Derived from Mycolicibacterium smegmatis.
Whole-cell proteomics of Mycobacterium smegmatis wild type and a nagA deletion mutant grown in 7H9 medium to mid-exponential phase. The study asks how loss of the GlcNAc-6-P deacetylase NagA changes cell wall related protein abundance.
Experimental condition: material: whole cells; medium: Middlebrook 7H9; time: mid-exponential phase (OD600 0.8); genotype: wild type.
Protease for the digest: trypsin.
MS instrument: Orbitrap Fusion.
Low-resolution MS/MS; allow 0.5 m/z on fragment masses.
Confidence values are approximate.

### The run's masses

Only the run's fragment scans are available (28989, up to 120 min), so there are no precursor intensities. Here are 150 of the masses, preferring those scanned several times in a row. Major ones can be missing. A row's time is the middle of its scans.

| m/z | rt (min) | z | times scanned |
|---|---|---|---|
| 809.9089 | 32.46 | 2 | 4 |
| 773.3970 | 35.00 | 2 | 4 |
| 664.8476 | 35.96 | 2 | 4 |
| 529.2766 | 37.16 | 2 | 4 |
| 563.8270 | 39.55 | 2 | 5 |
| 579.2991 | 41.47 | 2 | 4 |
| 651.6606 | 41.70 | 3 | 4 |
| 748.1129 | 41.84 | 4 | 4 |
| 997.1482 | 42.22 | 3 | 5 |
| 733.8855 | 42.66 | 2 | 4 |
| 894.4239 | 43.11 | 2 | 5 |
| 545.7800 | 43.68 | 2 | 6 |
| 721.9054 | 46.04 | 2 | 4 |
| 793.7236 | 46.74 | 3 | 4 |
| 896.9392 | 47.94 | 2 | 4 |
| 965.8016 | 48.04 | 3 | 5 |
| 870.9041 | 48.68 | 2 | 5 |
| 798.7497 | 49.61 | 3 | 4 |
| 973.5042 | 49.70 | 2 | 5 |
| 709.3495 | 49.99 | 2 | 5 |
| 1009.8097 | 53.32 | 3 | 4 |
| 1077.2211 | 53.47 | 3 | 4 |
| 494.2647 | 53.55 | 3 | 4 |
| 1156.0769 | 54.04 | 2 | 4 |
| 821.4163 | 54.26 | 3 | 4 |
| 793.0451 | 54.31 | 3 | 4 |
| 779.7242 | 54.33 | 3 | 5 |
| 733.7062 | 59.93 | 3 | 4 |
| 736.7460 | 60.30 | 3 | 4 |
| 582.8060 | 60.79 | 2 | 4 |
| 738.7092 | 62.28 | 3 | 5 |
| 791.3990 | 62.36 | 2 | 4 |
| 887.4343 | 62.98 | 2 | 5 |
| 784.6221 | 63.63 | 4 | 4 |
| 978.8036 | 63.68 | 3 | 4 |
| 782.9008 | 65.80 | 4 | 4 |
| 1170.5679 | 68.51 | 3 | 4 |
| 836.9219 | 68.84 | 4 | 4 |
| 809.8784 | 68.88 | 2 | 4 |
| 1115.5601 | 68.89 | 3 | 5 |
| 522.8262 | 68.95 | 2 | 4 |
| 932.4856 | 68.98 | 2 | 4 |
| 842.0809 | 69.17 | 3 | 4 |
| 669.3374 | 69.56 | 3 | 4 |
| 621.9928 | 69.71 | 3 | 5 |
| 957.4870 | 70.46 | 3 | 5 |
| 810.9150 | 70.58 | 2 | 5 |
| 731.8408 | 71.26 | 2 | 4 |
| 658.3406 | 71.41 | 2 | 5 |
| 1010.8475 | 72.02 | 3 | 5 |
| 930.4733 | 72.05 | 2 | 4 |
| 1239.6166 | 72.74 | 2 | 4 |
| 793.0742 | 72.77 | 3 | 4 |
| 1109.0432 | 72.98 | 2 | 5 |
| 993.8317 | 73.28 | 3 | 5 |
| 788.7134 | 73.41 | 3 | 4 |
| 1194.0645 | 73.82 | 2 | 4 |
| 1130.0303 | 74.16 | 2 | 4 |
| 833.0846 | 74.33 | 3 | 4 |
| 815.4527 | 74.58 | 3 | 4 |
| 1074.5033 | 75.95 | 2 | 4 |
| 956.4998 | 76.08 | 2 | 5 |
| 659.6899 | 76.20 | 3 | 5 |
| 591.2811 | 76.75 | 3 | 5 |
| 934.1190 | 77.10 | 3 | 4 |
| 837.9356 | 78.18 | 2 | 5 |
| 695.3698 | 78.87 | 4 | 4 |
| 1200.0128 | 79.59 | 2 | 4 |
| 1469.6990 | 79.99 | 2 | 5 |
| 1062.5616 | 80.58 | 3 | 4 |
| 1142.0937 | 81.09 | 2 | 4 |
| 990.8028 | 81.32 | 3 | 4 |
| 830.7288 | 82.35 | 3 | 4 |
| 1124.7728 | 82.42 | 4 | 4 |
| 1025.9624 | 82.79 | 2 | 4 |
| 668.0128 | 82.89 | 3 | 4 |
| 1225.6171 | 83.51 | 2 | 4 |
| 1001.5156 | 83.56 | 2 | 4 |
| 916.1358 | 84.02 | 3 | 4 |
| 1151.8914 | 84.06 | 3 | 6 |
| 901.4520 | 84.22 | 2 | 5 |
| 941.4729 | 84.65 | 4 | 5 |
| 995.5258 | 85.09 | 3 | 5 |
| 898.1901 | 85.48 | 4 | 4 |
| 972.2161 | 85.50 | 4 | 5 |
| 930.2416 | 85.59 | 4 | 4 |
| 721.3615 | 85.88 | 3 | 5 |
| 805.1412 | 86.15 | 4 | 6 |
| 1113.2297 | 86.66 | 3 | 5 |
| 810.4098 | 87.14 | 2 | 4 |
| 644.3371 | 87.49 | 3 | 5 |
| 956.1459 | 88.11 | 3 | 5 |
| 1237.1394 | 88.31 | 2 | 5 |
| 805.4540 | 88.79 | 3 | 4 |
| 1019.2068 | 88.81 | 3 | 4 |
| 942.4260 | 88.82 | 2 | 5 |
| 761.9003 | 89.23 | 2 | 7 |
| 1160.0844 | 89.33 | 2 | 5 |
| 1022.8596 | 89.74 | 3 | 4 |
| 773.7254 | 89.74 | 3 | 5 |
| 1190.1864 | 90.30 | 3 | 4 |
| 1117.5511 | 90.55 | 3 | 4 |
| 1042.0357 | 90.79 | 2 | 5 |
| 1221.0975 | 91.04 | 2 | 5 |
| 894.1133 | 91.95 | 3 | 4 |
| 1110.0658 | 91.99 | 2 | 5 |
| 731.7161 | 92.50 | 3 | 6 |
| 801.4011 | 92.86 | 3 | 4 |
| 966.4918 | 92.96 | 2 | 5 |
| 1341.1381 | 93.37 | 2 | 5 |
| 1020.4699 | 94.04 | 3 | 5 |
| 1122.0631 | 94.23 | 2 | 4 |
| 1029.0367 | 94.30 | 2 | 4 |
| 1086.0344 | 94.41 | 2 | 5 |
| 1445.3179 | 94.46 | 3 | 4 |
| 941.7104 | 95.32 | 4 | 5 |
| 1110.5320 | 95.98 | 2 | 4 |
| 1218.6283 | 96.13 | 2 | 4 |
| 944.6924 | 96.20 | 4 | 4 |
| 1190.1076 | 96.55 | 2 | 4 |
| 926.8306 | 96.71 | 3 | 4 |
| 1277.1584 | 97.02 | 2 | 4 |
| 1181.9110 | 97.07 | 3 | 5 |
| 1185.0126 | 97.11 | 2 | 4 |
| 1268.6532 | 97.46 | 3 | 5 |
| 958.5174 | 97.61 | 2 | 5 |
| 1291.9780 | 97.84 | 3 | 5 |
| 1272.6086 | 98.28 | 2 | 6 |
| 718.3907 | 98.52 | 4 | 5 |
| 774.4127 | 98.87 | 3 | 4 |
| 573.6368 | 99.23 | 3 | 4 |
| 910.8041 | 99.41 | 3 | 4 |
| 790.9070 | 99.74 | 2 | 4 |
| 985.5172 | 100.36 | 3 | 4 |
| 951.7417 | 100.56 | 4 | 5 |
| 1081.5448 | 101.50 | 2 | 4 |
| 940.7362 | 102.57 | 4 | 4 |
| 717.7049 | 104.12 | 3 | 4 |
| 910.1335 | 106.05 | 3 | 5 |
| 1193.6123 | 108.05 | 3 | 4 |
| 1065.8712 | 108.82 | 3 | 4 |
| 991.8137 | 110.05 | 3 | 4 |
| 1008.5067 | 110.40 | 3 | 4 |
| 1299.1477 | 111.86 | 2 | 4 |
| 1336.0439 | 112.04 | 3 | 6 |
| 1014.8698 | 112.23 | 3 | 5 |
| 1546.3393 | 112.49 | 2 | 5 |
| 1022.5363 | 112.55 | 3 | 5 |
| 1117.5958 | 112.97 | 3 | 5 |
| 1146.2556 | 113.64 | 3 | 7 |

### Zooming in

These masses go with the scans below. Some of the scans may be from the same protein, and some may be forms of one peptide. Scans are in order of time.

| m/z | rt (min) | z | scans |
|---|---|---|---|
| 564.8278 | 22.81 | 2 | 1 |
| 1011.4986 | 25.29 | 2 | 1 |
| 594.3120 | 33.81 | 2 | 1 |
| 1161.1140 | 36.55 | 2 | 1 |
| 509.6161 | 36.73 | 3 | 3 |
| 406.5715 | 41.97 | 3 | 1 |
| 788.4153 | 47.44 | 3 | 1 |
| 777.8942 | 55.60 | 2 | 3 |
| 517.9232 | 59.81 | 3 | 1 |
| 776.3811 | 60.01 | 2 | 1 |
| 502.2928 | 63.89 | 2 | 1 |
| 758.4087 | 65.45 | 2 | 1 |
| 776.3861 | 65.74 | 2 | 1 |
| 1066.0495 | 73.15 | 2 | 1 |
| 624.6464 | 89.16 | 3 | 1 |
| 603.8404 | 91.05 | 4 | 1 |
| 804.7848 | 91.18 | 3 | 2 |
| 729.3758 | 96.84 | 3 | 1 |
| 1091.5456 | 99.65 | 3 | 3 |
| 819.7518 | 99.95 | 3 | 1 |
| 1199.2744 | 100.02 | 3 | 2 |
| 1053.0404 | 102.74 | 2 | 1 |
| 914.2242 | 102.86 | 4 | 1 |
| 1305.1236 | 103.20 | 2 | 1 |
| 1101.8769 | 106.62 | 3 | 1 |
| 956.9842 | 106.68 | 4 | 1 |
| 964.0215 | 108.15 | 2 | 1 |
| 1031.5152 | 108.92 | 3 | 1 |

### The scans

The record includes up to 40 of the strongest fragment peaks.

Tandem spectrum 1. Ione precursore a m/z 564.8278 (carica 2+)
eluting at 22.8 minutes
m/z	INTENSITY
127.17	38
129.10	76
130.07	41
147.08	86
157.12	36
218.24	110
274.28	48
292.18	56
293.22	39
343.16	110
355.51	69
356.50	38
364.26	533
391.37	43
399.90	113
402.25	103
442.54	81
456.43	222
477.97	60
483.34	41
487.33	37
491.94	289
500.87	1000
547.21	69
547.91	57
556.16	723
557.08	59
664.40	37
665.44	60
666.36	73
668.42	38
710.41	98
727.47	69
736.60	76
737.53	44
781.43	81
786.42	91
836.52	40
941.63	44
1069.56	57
Assigned peaks: 556.16: prec-H2O(2+), 364.26: b6(2+), 491.94: b9(2+), 456.43: b8(2+), 399.90: b7(2+), 343.16: b3, 218.24: y2, 402.25: y4, 710.41: b6-NH3, 786.42: y7, 147.08: y1, 781.43: b7-NH3, 727.47: b6
First choice: RADRIDALAK
Conf.: very strong
From: Short-chain dehydrogenase/reductase SDR (MSMEI_0908, I7FEW0)

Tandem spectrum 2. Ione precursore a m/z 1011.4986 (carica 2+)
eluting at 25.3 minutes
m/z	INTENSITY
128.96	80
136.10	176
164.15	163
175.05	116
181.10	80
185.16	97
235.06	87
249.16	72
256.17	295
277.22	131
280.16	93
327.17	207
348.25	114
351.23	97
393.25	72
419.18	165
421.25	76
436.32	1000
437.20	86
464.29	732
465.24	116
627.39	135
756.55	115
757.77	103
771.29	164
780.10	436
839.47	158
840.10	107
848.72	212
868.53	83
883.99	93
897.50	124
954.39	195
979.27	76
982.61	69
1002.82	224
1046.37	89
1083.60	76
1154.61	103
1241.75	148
Assigned peaks: 436.32: a5, 464.29: b5, 780.10: y15(2+), 256.17: b3, 1002.82: prec-H2O(2+), 848.72: y16(2+), 327.17: b4, 136.10: imm. Y, 1241.75: y12, 627.39: y6, 465.24: b5 iso1, 175.05: y1, 1154.61: y11 or b12, 185.16: b2, 883.99: y17(2+), 868.53: y8 or b9, 1083.60: y10, 982.61: y9
First choice: ALAAHPGYSATNLQGHSGNR
Conf.: very strong
From: Retinol dehydrogenase 13 (MSMEG_5430, A0R3D1)

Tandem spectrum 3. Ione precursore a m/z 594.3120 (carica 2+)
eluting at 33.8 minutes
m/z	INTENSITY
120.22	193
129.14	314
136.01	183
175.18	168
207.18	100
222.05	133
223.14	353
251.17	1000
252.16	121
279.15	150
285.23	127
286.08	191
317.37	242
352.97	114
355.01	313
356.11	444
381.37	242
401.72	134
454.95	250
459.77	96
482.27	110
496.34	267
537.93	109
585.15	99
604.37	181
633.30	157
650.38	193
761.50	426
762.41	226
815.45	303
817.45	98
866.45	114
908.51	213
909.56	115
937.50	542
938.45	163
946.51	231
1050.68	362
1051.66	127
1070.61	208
Assigned peaks: 251.17: b2, 937.50: y9, 1050.68: y10, 223.14: a2, 650.38: y6, 120.22: imm. F, 286.08: y3-NH3, 175.18: y1, 938.45: y9 iso1, 633.30: y6-NH3, 285.23: y3-H2O, 1051.66: y10 iso1, 866.45: y8, 585.15: prec-H2O(2+)
First choice: HLATDVTFGAR
Conf.: very strong
From: Retinol dehydrogenase 13 (MSMEG_5430, A0R3D1)

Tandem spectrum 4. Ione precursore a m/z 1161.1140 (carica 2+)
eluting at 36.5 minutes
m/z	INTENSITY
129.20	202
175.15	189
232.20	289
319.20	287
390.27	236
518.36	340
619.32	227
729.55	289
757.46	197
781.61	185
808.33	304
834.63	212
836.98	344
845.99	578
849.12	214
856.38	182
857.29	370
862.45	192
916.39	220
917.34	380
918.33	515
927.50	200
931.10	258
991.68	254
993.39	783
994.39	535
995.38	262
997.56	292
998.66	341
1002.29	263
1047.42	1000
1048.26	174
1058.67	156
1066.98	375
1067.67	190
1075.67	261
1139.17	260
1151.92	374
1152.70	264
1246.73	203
Assigned peaks: 845.99: b18(2+), 917.34: y11, 1066.98: y23(2+), 1151.92: prec-H2O(2+), 518.36: y6, 319.20: y3, 1002.29: b22(2+), 1075.67: y13, 931.10: b20(2+), 390.27: y4, 849.12: y19(2+), 1246.73: b12, 129.20: y1-H2O, 781.61: b7
First choice: STPHSDRPVAVVTGASAGIGAATAK
Conf.: strong
From: Short-chain dehydrogenase/reductase SDR (MSMEI_0908, I7FEW0)

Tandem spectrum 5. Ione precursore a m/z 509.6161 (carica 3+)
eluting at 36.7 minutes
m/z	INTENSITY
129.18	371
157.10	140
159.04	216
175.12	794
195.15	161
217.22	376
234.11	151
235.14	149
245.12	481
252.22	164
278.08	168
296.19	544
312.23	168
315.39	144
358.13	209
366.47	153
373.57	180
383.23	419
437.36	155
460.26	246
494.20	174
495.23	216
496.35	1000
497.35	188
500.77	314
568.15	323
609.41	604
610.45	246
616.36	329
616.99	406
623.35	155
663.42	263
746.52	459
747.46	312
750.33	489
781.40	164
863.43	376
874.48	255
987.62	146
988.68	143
Assigned peaks: 496.35: y4, 175.12: y1, 609.41: y5, 296.19: b3, 746.52: y6, 383.23: y3, 616.36: y10(2+), 568.15: y9(2+), 874.48: y7, 610.45: y5 iso1, 159.04: b2, 497.35: y4 iso1, 373.57: y6(2+) or y9-NH3(3+), 494.20: y8(2+), 278.08: b3-H2O, 312.23: y2, 781.40: b7, 987.62: y8
First choice: TGHPFLQHLLAHR
Conf.: very strong
From: DNA polymerase I (polA, I7G3P9)

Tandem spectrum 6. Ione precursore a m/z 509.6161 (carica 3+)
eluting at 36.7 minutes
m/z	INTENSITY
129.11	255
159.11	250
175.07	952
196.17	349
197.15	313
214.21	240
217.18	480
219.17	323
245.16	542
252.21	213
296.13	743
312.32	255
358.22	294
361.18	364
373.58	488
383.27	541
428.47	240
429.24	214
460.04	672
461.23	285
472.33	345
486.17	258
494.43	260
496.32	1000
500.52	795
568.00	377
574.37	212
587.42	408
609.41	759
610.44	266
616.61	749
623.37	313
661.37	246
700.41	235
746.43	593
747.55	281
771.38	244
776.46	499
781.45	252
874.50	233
The same precursor as scan 5 and at about the same time. The peaks in common include that scan's y3, y4, y5, y6, y7, y8(2+), y9(2+) and y10(2+).
Assigned peaks: 496.32: y4, 175.07: y1, 609.41: y5, 616.61: y10(2+), 296.13: b3, 460.04: b8(2+), 746.43: y6, 383.27: y3, 373.58: y6(2+), 568.00: y9(2+), 747.55: y6 iso1, 610.44: y5 iso1, 494.43: y8(2+), 312.32: y2, 781.45: b7, 159.11: b2, 874.50: y7
First choice: TGHPFLQHLLAHR
Conf.: very strong
From: DNA polymerase I (polA, I7G3P9)

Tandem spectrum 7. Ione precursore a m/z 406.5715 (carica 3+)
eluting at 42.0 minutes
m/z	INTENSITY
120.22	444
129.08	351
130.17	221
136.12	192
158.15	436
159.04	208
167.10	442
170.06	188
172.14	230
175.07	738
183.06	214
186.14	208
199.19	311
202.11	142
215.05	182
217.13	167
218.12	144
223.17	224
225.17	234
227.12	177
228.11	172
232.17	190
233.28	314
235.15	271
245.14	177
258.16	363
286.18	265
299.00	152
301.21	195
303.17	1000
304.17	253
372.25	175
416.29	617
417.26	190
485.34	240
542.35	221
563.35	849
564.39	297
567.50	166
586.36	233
Assigned peaks: 303.17: y3, 563.35: y5, 175.07: y1, 416.29: y4, 120.22: imm. F, 158.15: a2, 564.39: y5 iso1, 286.18: y3-NH3, 225.17: b3-H2O, 542.35: b6, 186.14: b2, 232.17: y2, 417.26: y4 iso1, 372.25: b4
First choice: GKGEAVLFIAGR
Conf.: very strong
From: Hydrolase, alpha/beta fold family protein (MSMEG_1108, A0QRG4)

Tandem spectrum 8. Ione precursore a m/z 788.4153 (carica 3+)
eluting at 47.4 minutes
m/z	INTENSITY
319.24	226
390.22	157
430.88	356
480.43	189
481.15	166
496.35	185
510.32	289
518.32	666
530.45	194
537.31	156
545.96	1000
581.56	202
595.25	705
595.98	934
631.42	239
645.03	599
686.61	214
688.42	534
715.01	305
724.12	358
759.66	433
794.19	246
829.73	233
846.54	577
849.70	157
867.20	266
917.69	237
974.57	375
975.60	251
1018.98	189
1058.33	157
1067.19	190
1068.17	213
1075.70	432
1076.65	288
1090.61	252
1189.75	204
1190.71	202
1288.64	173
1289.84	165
Against scan 4, the neutral mass is about 42.01 Da heavier. The peaks in common include scan 4's y3, y4, y6, y11, y13 and y23(2+). Moved by the same mass, divided by the ion's charge: that scan's b12 to 1288.64, b18(2+) to 867.20.
Assigned peaks: 545.96: b10(2+), 595.25: b11(2+), 518.32: y6, 645.03: b12(2+), 846.54: y10, 688.42: y8, 759.66: b15(2+), 1075.70: y13, 974.57: y12, 724.12: b14(2+), 715.01: b14-H2O(2+), 510.32: b9(2+), 1076.65: y13 iso1, 867.20: b18(2+), 1090.61: b10, 975.60: y12 iso1, 794.19: b16-H2O(2+), 631.42: y7, 917.69: y11, 319.24: y3, 686.61: b13-H2O(2+), 1189.75: b11, 1067.19: y23(2+), 1018.98: y22(2+), 1288.64: b12, 1289.84: b12 iso1, 1058.33: y23-H2O(2+), 390.22: y4
First choice: [+42.0106]-STPHSDRPVAVVTGASAGIGAATAK
Conf.: very strong
From: Short-chain dehydrogenase/reductase SDR (MSMEI_0908, I7FEW0)

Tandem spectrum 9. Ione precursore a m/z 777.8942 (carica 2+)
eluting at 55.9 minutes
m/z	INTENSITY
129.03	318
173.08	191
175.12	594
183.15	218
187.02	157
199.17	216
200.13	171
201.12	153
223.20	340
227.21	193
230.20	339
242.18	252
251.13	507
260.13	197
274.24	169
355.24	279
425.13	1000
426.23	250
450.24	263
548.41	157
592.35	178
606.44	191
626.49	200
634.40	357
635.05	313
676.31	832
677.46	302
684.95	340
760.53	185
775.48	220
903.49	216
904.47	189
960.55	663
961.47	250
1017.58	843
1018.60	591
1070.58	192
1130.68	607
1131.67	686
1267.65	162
Assigned peaks: 425.13: b3, 1017.58: y8, 676.31: y5, 1130.68: y9, 175.12: y1, 1018.60: y8 iso1, 634.40: y10(2+) or b5-H2O, 677.46: y5 iso1, 450.24: y3, 426.23: b3 iso1, 775.48: y6, 903.49: y7, 260.13: a2, 1267.65: y10
First choice: TWHLNQVPEFQR
Conf.: very strong
From: Hydrolase, alpha/beta fold family protein (MSMEG_1108, A0QRG4)

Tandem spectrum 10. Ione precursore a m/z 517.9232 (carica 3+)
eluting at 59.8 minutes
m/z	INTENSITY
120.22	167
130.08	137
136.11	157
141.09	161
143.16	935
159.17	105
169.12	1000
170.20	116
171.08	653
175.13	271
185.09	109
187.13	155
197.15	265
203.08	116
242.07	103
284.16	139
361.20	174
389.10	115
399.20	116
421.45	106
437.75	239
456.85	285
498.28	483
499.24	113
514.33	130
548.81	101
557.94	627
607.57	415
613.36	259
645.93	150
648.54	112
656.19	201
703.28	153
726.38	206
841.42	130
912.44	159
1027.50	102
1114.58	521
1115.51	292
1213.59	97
Assigned peaks: 143.16: a2, 171.08: b2, 557.94: y9(2+), 1114.58: y9, 498.28: y3, 607.57: y10(2+), 1115.51: y9 iso1, 456.85: y7(2+), 175.13: y1, 613.36: y4, 437.75: y11(3+), 726.38: y5, 656.19: y11(2+), 361.20: y2, 912.44: y7, 841.42: y6, 514.33: y8(2+), 499.24: y3 iso1, 421.45: y6(2+), 159.17: imm. W, 242.07: b3, 1027.50: y8, 548.81: y9-H2O(2+), 1213.59: y10
First choice: GLAPVSDADLDHWR
Conf.: very strong
From: Short-chain dehydrogenase/reductase SDR (MSMEI_0908, I7FEW0)

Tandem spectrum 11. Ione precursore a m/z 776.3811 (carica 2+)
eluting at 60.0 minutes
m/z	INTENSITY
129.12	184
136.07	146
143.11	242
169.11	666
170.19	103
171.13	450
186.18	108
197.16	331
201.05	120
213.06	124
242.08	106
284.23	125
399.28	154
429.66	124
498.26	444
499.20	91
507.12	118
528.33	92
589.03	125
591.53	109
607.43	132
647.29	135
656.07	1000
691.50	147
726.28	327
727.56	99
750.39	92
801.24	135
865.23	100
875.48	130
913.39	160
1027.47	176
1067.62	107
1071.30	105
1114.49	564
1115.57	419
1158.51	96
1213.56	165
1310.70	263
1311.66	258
Same neutral mass as scan 10, at another charge and at about the same time. The peaks in common include scan 10's b3, y3, y5, y8, y9, y10, y10(2+) and y11(2+).
Assigned peaks: 656.07: y11(2+), 1114.49: y9, 171.13: b2, 498.26: y3, 1115.57: y9 iso1, 726.28: y5, 1310.70: y11, 1311.66: y11 iso1, 143.11: a2, 1027.47: y8, 1213.56: y10, 691.50: y12(2+), 607.43: y10(2+), 242.08: b3, 499.20: y3 iso1
First choice: GLAPVSDADLDHWR
Conf.: very strong
From: Short-chain dehydrogenase/reductase SDR (MSMEI_0908, I7FEW0)

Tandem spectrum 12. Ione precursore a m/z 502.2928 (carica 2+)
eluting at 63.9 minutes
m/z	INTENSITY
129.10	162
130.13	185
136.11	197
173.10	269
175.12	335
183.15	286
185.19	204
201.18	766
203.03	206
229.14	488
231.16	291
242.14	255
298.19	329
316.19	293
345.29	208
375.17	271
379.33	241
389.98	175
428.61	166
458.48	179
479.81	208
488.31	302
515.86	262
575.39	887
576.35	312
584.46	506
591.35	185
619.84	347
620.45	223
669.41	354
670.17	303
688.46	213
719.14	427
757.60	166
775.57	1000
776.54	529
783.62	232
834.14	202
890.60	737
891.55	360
Assigned peaks: 775.57: y7, 575.39: y5, 201.18: a2, 890.60: y8, 776.54: y7 iso1, 229.14: b2, 891.55: y8 iso1, 175.12: y1, 298.19: b3-H2O, 576.35: y5 iso1, 488.31: y4, 316.19: b3, 375.17: y3, 379.33: y7-H2O(2+), 688.46: y6
First choice: IDSLSLLSR
Conf.: very strong
From: DNA polymerase I (polA, I7G3P9)

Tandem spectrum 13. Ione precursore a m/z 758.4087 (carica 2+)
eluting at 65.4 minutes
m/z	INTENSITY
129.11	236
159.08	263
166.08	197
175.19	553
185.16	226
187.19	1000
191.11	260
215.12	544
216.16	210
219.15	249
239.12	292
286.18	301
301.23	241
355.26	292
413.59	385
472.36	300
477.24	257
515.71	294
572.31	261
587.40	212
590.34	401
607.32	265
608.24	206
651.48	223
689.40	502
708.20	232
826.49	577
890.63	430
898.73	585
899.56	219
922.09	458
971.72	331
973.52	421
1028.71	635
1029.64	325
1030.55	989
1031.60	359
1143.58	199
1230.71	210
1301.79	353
Assigned peaks: 187.19: a2, 1030.55: y9, 826.49: y7, 175.19: y1, 215.12: b2, 689.40: y6, 973.52: y8, 590.34: y5, 1031.60: y9 iso1, 1301.79: y12, 286.18: b3, 515.71: y9(2+), 355.26: b4-H2O, 572.31: y5-H2O or y10(2+), 477.24: y4, 708.20: y13(2+), 651.48: y12(2+), 1230.71: y11, 1143.58: y10
First choice: TLASLGFHVIC[+57.0215]AAR
Conf.: very strong
From: Short-chain dehydrogenase/reductase SDR (MSMEI_0908, I7FEW0)

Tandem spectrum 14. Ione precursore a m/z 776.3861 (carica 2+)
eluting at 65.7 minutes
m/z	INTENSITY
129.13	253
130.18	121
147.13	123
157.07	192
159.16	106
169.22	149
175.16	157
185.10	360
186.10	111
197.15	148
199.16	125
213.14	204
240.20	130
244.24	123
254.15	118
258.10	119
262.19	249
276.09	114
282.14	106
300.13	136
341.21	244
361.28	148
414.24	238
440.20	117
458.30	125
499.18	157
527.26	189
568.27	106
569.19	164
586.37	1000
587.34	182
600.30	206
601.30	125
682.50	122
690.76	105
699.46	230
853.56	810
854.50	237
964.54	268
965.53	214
Assigned peaks: 586.37: y6 or b6, 853.56: y9, 129.13: y1-H2O, 414.24: y4-H2O, 854.50: y9 iso1, 699.46: y7 or b7, 569.19: b6-NH3, 147.13: y1, 682.50: b7-NH3 or y7-NH3, 276.09: y2, 568.27: b6-H2O, 690.76: y14(2+)
First choice: GDPSDNLPGIPGVGEK
Conf.: strong
From: DNA polymerase I (polA, I7G3P9)

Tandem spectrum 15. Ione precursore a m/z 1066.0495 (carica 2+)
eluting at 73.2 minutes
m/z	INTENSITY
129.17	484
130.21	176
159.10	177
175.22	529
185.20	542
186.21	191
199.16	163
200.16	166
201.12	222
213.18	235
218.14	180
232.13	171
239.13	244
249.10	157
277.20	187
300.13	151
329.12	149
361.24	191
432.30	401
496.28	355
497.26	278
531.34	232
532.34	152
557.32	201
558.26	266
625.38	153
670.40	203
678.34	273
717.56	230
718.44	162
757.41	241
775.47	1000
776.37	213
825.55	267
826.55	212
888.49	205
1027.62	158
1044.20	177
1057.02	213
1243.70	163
Assigned peaks: 775.47: y7, 129.17: y1-H2O, 678.34: y6, 757.41: b7, 201.12: y2-NH3, 776.37: y7 iso1, 1057.02: prec-H2O(2+), 888.49: y8, 670.40: b6, 557.32: b5, 218.14: y2, 200.16: b2, 1243.70: b12, 329.12: b3
First choice: KAELDLSQSGVDLPPTFDAK
Conf.: very strong
From: Hydrolase, alpha/beta fold family protein (MSMEG_1108, A0QRG4)

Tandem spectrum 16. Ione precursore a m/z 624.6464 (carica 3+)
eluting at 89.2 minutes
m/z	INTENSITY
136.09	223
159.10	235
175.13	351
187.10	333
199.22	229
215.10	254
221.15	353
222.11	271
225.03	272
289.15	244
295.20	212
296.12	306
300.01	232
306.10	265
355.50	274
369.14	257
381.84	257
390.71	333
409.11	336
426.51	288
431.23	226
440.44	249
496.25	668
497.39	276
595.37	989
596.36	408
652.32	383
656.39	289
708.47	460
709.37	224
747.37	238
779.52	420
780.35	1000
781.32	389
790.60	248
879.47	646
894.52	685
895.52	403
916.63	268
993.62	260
Assigned peaks: 780.35: b8, 595.37: y5, 894.52: y8, 496.25: y4, 879.47: b9, 708.47: y6, 779.52: y7, 596.36: y5 iso1, 895.52: y8 iso1, 781.32: b8 iso1, 652.32: b7, 175.13: y1, 409.11: y3, 390.71: b8(2+), 993.62: y9, 440.44: b9(2+), 431.23: b9-H2O(2+), 709.37: y6 iso1
First choice: AAGHDAEQVVDALVSFSR
Conf.: very strong
From: DNA 3'-5' helicase (MSMEG_5706, A0R451)

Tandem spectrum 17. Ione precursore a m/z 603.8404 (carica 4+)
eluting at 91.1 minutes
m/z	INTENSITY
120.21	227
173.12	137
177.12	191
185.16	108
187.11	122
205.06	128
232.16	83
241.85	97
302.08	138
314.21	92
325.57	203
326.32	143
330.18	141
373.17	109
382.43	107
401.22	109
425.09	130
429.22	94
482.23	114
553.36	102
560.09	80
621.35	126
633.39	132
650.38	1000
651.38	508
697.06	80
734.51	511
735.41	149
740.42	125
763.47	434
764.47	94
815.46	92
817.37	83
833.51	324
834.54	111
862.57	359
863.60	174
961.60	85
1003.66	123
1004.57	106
Assigned peaks: 650.38: y6, 651.38: y6 iso1, 763.47: y7, 862.57: y8, 833.51: b8, 120.21: imm. F, 863.60: y8 iso1, 173.12: a2 or y3(2+), 633.39: y6-NH3, 425.09: b4, 621.35: b6, 1003.66: b10, 482.23: y4, 834.54: b8 iso1, 382.43: y7(2+), 553.36: y5, 241.85: y4(2+), 764.47: y7 iso1, 815.46: b8-H2O, 961.60: y9, 232.16: y2, 697.06: y13-NH3(2+)
First choice: SISHPVLVIGFADDVVLPAHLGR
Conf.: very strong
From: Hydrolase, alpha/beta fold family protein (MSMEG_1108, A0QRG4)

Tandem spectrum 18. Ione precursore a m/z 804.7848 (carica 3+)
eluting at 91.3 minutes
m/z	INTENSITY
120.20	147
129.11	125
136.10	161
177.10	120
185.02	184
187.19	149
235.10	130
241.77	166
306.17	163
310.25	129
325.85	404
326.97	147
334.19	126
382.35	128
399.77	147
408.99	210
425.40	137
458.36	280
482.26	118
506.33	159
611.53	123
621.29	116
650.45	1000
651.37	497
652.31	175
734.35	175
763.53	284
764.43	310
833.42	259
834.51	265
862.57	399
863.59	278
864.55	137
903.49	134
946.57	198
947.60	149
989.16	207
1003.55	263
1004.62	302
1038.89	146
Same neutral mass as scan 17, in a different charge state and at about the same time. Recurring here: that scan's b8, b10, y4, y4(2+), y6, y7, y7(2+) and y8.
Assigned peaks: 650.45: y6, 651.37: y6 iso1, 325.85: y6(2+), 862.57: y8, 763.53: y7, 863.59: y8 iso1, 1003.55: b10, 833.42: b8, 946.57: b9, 734.35: b7, 241.77: y4(2+), 947.60: b9 iso1, 120.20: imm. F, 425.40: b4, 382.35: y7(2+), 611.53: b12(2+), 482.26: y4, 621.29: b6
First choice: SISHPVLVIGFADDVVLPAHLGR
Conf.: very strong
From: Hydrolase, alpha/beta fold family protein (MSMEG_1108, A0QRG4)

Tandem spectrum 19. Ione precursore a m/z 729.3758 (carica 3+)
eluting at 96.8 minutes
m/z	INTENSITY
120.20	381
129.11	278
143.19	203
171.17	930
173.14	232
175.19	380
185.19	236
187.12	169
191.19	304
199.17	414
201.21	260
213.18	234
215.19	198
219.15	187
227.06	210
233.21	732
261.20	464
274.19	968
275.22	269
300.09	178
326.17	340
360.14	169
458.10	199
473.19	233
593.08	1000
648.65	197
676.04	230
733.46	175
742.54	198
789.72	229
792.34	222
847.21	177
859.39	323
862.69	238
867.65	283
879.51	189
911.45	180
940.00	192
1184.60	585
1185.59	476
Assigned peaks: 593.08: y10(2+), 274.19: y2, 233.21: a2, 1184.60: y10, 1185.59: y10 iso1, 261.20: b2, 120.20: imm. F, 175.19: y1, 859.39: y7, 473.19: b4-H2O, 792.34: y14(2+), 742.54: y13(2+), 733.46: y13-H2O(2+)
First choice: LFETLVAVEPEVEHGFDVR
Conf.: strong
From: DNA polymerase I (polA, I7G3P9)

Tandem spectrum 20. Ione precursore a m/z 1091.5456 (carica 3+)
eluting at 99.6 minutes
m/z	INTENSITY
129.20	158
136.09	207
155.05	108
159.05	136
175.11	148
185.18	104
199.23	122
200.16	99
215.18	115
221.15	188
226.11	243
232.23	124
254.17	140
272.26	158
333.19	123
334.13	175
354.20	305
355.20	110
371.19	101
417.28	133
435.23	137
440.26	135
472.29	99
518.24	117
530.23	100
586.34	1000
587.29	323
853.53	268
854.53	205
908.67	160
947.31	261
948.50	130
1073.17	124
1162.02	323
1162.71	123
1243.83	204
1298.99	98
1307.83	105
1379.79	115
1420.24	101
Assigned peaks: 586.34: y6, 1162.02: y23(2+), 587.29: y6 iso1, 853.53: y9, 136.09: imm. Y, 221.15: b2, 334.13: b3, 129.20: y1-H2O, 435.23: b4, 417.28: b4-H2O, 333.19: y3, 1379.79: y14, 472.29: y5-NH3
First choice: YGLTPQQYPDFAALRGDPSDNLPGIPGVGEK
Conf.: strong
From: DNA polymerase I (polA, I7G3P9)

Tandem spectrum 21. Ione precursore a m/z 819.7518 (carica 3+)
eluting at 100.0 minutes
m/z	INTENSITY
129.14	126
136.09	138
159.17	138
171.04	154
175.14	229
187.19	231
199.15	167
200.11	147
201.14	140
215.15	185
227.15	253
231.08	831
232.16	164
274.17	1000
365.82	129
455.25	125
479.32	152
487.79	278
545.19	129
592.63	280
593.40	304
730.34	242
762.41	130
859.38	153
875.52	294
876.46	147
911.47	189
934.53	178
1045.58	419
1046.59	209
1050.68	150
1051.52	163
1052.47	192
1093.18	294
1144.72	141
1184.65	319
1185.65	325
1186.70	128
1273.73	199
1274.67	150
Against scan 19, this peptide measures about 271.13 Da heavier. Recurring here: scan 19's y1, y2, y7, y10 and y10(2+).
Assigned peaks: 274.17: y2, 1045.58: b9, 1184.65: y10, 593.40: y5, 875.52: b7, 592.63: y10(2+), 487.79: b8(2+), 730.34: y6, 175.14: y1, 1046.59: b9 iso1, 1273.73: b11, 859.38: y7, 1274.67: b11 iso1, 876.46: b7 iso1, 1144.72: b10, 762.41: b6, 365.82: y6(2+)
First choice: DRLFETLVAVEPEVEHGFDVR
Conf.: very strong
From: DNA polymerase I (polA, I7G3P9)

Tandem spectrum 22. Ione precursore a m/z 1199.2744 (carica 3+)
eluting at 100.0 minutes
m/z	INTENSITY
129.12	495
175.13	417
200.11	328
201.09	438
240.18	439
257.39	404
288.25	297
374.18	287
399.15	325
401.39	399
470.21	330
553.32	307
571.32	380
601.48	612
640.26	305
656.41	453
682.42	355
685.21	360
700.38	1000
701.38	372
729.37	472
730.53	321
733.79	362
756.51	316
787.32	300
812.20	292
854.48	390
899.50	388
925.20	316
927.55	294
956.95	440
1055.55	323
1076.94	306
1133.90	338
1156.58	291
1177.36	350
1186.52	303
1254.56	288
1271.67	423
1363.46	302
Assigned peaks: 700.38: b6, 601.48: y5, 729.37: y6, 201.09: y3(2+), 1271.67: y11, 175.13: y1, 401.39: y3, 899.50: y8, 701.38: b6 iso1, 470.21: b4, 200.11: b3(2+), 399.15: b3 or b7(2+), 288.25: y2, 812.20: b14(2+), 1156.58: y10, 1254.56: y11-NH3
First choice: ELRAETPEQQQLSLLDDSDGVDEQAVQTVILR
Conf.: strong
From: DNA polymerase I (polA, I7G3P9)

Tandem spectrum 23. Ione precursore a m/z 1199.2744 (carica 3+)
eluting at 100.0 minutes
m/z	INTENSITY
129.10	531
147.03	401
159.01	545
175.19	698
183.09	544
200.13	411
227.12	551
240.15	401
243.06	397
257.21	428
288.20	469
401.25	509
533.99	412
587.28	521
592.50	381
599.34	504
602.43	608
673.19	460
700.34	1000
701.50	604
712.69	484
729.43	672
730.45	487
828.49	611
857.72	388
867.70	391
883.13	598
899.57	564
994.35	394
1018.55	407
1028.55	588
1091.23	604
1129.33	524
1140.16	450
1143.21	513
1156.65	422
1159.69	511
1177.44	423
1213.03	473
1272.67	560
Same precursor as scan 22 and at about the same time. Shared peaks include that scan's b3(2+), b6, y1, y2, y3, y6, y8 and y10.
Assigned peaks: 700.34: b6, 175.19: y1, 729.43: y6, 828.49: y7, 899.57: y8, 401.25: y3, 599.34: b5, 288.20: y2, 1156.65: y10, 200.13: b3(2+), 243.06: b2
First choice: ELRAETPEQQQLSLLDDSDGVDEQAVQTVILR
Conf.: strong
From: DNA polymerase I (polA, I7G3P9)

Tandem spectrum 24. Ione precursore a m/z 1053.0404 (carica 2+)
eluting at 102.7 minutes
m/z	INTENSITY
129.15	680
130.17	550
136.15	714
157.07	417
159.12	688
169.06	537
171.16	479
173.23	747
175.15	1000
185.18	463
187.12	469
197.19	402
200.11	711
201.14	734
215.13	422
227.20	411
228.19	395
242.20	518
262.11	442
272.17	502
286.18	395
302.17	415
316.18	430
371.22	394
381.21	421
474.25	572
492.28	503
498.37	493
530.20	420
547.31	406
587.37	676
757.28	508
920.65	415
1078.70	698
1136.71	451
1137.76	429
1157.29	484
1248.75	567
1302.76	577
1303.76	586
Assigned peaks: 175.15: a2, 136.15: imm. Y, 1078.70: y10, 129.15: y1-H2O, 587.37: y5, 1248.75: y12, 242.20: y2-H2O, 757.28: y7, 492.28: b5-H2O, 272.17: b3-H2O, 498.37: y4-H2O, 185.18: b2-H2O, 262.11: a3, 920.65: y8
First choice: AMSYGLAYGLSAYGLAQQLK
Conf.: strong
From: DNA polymerase I (polA, I7G3P9)

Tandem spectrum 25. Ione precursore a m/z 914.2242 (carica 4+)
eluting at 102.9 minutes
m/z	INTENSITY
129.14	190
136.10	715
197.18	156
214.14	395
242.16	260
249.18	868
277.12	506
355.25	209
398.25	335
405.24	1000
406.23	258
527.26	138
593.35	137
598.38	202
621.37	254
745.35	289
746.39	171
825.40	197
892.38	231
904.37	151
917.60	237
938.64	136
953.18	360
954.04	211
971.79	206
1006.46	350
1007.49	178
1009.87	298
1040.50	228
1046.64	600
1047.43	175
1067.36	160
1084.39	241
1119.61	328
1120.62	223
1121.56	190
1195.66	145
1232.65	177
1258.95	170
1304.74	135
Assigned peaks: 405.24: b3, 249.18: a2, 136.10: imm. Y, 1046.64: y29(3+), 277.12: b2, 1006.46: y9, 398.25: y4, 1119.61: y10, 745.35: y7, 406.23: b3 iso1, 892.38: y8, 971.79: y18(2+), 598.38: y6 or b11(2+), 129.14: y1-H2O, 1232.65: y11, 746.39: y7 iso1, 1258.95: y23(2+), 1195.66: b11, 527.26: y5
First choice: YLQIPDTGHLGFIEKPQEVNAAILNFFAEHGGK
Conf.: strong
From: Hydrolase, alpha/beta fold family protein (MSMEG_1108, A0QRG4)

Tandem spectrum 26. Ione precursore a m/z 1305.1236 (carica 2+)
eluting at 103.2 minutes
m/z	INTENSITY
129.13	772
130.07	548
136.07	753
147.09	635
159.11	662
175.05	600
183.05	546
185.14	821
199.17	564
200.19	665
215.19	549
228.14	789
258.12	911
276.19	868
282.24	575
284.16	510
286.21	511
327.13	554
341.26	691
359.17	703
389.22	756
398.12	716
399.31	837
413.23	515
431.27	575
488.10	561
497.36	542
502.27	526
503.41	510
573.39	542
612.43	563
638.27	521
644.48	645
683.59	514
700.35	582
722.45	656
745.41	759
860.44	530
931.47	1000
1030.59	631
Assigned peaks: 931.47: y9, 276.19: y2, 129.13: a2, 745.41: y7, 389.22: y3, 644.48: y6, 147.09: y1, 1030.59: y10, 700.35: b8, 573.39: y5, 860.44: y8, 502.27: y4
First choice: GVGATENAEGFGTEQMVADTAALIEK
Conf.: strong
From: Hydrolase, alpha/beta fold family protein (MSMEG_1108, A0QRG4)

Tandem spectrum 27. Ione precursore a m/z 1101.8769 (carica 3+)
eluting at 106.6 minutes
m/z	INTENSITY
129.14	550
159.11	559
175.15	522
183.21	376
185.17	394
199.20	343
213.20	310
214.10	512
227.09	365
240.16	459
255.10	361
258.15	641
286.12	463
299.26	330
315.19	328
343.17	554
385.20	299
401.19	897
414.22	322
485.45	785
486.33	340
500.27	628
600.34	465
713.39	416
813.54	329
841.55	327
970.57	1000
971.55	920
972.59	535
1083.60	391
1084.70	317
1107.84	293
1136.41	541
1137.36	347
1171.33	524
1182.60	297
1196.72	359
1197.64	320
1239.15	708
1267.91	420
Relative to scan 26, this peptide measures about 694.38 Da heavier. Moved by the same mass: scan 26's y1 to 841.55 (y8 here), y2 to 970.57 (y9 here), y3 to 1083.60 (y10 here), y4 to 1196.72 (y11 here), y5 to 1267.91 (y12 here).
Assigned peaks: 970.57: y9, 485.45: y5, 343.17: y3, 129.14: a2, 1136.41: y22(2+), 175.15: y1, 214.10: b3, 600.34: y6, 1267.91: y12, 713.39: y7, 1083.60: y10, 1196.72: y11, 486.33: y5 iso1, 813.54: y16(2+), 841.55: y8, 414.22: y4, 1197.64: y11 iso1, 1084.70: y10 iso1, 1107.84: y21(2+)
First choice: GVGATENAEGFGTEQMVADTAALIEKLDAAPAR
Conf.: strong
From: Hydrolase, alpha/beta fold family protein (MSMEG_1108, A0QRG4)

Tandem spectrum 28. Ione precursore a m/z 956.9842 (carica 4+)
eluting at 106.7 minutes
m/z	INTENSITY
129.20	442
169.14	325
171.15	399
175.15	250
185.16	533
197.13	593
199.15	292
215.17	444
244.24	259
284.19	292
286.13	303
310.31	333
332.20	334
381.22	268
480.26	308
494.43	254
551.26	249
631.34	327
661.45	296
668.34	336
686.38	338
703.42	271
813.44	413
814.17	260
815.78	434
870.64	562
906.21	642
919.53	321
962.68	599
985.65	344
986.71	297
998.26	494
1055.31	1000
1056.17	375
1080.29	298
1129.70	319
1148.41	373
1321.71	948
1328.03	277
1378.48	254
Assigned peaks: 1055.31: y21(2+), 906.21: y18(2+), 962.68: y19(2+), 870.64: y17(2+), 998.26: y20(2+), 215.17: a2, 129.20: y1-H2O, 1148.41: y23(2+), 686.38: b7, 668.34: b7-H2O, 332.20: y4, 631.34: y7, 919.53: y27(3+), 1080.29: y32(3+), 1328.03: y26(2+), 1378.48: y27(2+)
First choice: EIDGTAVVADVTDDESVNALAAQLDRVDVLVNNAGGAK
Conf.: strong
From: Short-chain dehydrogenase/reductase SDR (MSMEI_0908, I7FEW0)

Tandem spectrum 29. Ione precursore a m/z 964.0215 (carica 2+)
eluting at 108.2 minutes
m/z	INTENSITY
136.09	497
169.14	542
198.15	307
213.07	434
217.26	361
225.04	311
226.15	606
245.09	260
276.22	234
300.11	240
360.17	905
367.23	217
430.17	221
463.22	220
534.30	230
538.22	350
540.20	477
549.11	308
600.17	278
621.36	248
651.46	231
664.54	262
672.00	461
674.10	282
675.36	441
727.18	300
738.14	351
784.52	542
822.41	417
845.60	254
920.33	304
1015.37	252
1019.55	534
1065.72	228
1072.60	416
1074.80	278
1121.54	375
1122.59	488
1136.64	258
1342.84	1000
Assigned peaks: 1342.84: y12, 360.17: b3, 784.52: y14(2+), 1019.55: y9, 1122.59: b10, 672.00: y12(2+), 920.33: y8, 664.54: b6-H2O
First choice: YPVPQPLLVDIVDTMAR
Conf.: strong
From: DNA 3'-5' helicase (MSMEG_5706, A0R451)

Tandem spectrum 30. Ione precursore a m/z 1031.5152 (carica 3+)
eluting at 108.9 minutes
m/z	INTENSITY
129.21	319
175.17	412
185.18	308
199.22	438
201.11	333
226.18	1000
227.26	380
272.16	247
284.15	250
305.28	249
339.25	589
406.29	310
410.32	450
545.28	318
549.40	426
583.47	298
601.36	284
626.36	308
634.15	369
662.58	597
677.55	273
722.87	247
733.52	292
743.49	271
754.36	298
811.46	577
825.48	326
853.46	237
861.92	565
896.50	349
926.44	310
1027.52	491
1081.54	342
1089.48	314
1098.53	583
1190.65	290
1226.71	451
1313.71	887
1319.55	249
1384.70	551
Assigned peaks: 811.46: y9, 199.22: a2, 129.21: y1-H2O, 545.28: y11(2+), 1089.48: y11, 926.44: y10, 406.29: y4, 626.36: y6, 754.36: y8, 583.47: b6-H2O or b12-H2O(2+), 1190.65: y12, 601.36: b6, 1319.55: y13, 305.28: y3
First choice: LIDSGDGLIVTVTSIAAFETYDGGAGYTSAK
Conf.: strong
From: Short-chain dehydrogenase/reductase SDR (MSMEI_0908, I7FEW0)

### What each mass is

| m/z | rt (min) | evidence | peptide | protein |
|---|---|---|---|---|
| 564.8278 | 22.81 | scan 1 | RADRIDALAK | Short-chain dehydrogenase/reductase SDR (I7FEW0) |
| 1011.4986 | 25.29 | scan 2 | ALAAHPGYSATNLQGHSGNR | Retinol dehydrogenase 13 (A0R3D1) |
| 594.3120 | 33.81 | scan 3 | HLATDVTFGAR | Retinol dehydrogenase 13 (A0R3D1) |
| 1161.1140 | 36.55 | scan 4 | STPHSDRPVAVVTGASAGIGAATAK | Short-chain dehydrogenase/reductase SDR (I7FEW0) |
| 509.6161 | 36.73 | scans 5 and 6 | TGHPFLQHLLAHR | polA |
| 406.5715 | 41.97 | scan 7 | GKGEAVLFIAGR | Hydrolase, alpha/beta fold family protein (A0QRG4) |
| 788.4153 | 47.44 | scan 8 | [+42.0106]-STPHSDRPVAVVTGASAGIGAATAK | Short-chain dehydrogenase/reductase SDR (I7FEW0) |
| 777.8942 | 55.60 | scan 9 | TWHLNQVPEFQR | Hydrolase, alpha/beta fold family protein (A0QRG4) |
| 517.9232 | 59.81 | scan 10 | GLAPVSDADLDHWR | Short-chain dehydrogenase/reductase SDR (I7FEW0) |
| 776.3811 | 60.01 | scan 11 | GLAPVSDADLDHWR | Short-chain dehydrogenase/reductase SDR (I7FEW0) |
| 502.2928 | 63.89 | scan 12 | IDSLSLLSR | polA |
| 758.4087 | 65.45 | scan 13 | TLASLGFHVIC[+57.0215]AAR | Short-chain dehydrogenase/reductase SDR (I7FEW0) |
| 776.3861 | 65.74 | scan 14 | GDPSDNLPGIPGVGEK | polA |
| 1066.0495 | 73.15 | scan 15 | KAELDLSQSGVDLPPTFDAK | Hydrolase, alpha/beta fold family protein (A0QRG4) |
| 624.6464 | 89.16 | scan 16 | AAGHDAEQVVDALVSFSR | DNA 3'-5' helicase (A0R451) |
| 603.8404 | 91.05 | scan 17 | SISHPVLVIGFADDVVLPAHLGR | Hydrolase, alpha/beta fold family protein (A0QRG4) |
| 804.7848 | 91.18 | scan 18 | SISHPVLVIGFADDVVLPAHLGR | Hydrolase, alpha/beta fold family protein (A0QRG4) |
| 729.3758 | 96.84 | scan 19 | LFETLVAVEPEVEHGFDVR | polA |
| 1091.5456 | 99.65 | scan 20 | YGLTPQQYPDFAALRGDPSDNLPGIPGVGEK | polA |
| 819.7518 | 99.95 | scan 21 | DRLFETLVAVEPEVEHGFDVR | polA |
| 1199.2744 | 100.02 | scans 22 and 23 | ELRAETPEQQQLSLLDDSDGVDEQAVQTVILR | polA |
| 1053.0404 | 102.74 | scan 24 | AMSYGLAYGLSAYGLAQQLK | polA |
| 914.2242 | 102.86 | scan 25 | YLQIPDTGHLGFIEKPQEVNAAILNFFAEHGGK | Hydrolase, alpha/beta fold family protein (A0QRG4) |
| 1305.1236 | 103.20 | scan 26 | GVGATENAEGFGTEQMVADTAALIEK | Hydrolase, alpha/beta fold family protein (A0QRG4) |
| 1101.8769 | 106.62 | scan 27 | GVGATENAEGFGTEQMVADTAALIEKLDAAPAR | Hydrolase, alpha/beta fold family protein (A0QRG4) |
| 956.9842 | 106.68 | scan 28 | EIDGTAVVADVTDDESVNALAAQLDRVDVLVNNAGGAK | Short-chain dehydrogenase/reductase SDR (I7FEW0) |
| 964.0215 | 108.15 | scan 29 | YPVPQPLLVDIVDTMAR | DNA 3'-5' helicase (A0R451) |
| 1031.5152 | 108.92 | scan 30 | LIDSGDGLIVTVTSIAAFETYDGGAGYTSAK | Short-chain dehydrogenase/reductase SDR (I7FEW0) |

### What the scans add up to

- Scans 1, 4, 8, 10, 11, 13, 28 and 30: 6 peptides of Short-chain dehydrogenase/reductase SDR (MSMEI_0908, I7FEW0). These scans cover residues 2-102 and 123-153 of its 249 residues.
- Scans 2 and 3: 2 peptides of Retinol dehydrogenase 13 (MSMEG_5430, A0R3D1). These scans cover residues 191-210 and 222-232 of its 290 residues.
- Scans 5, 6, 12, 14, 19, 20, 21, 22, 23 and 24: 8 peptides of DNA polymerase I (polA, I7G3P9). These scans cover residues 188-218, 301-321, 450-481, 499-507, 599-611 and 738-757 of its 908 residues.
- Scans 7, 9, 15, 17, 18, 25, 26 and 27: 7 peptides of Hydrolase, alpha/beta fold family protein (MSMEG_1108, A0QRG4). These scans cover residues 29-40, 46-57, 69-101, 144-163, 217-239 and 250-282 of its 292 residues.
- Scans 16 and 29: 2 peptides of DNA 3'-5' helicase (MSMEG_5706, A0R451). These scans cover residues 94-128 of its 585 residues.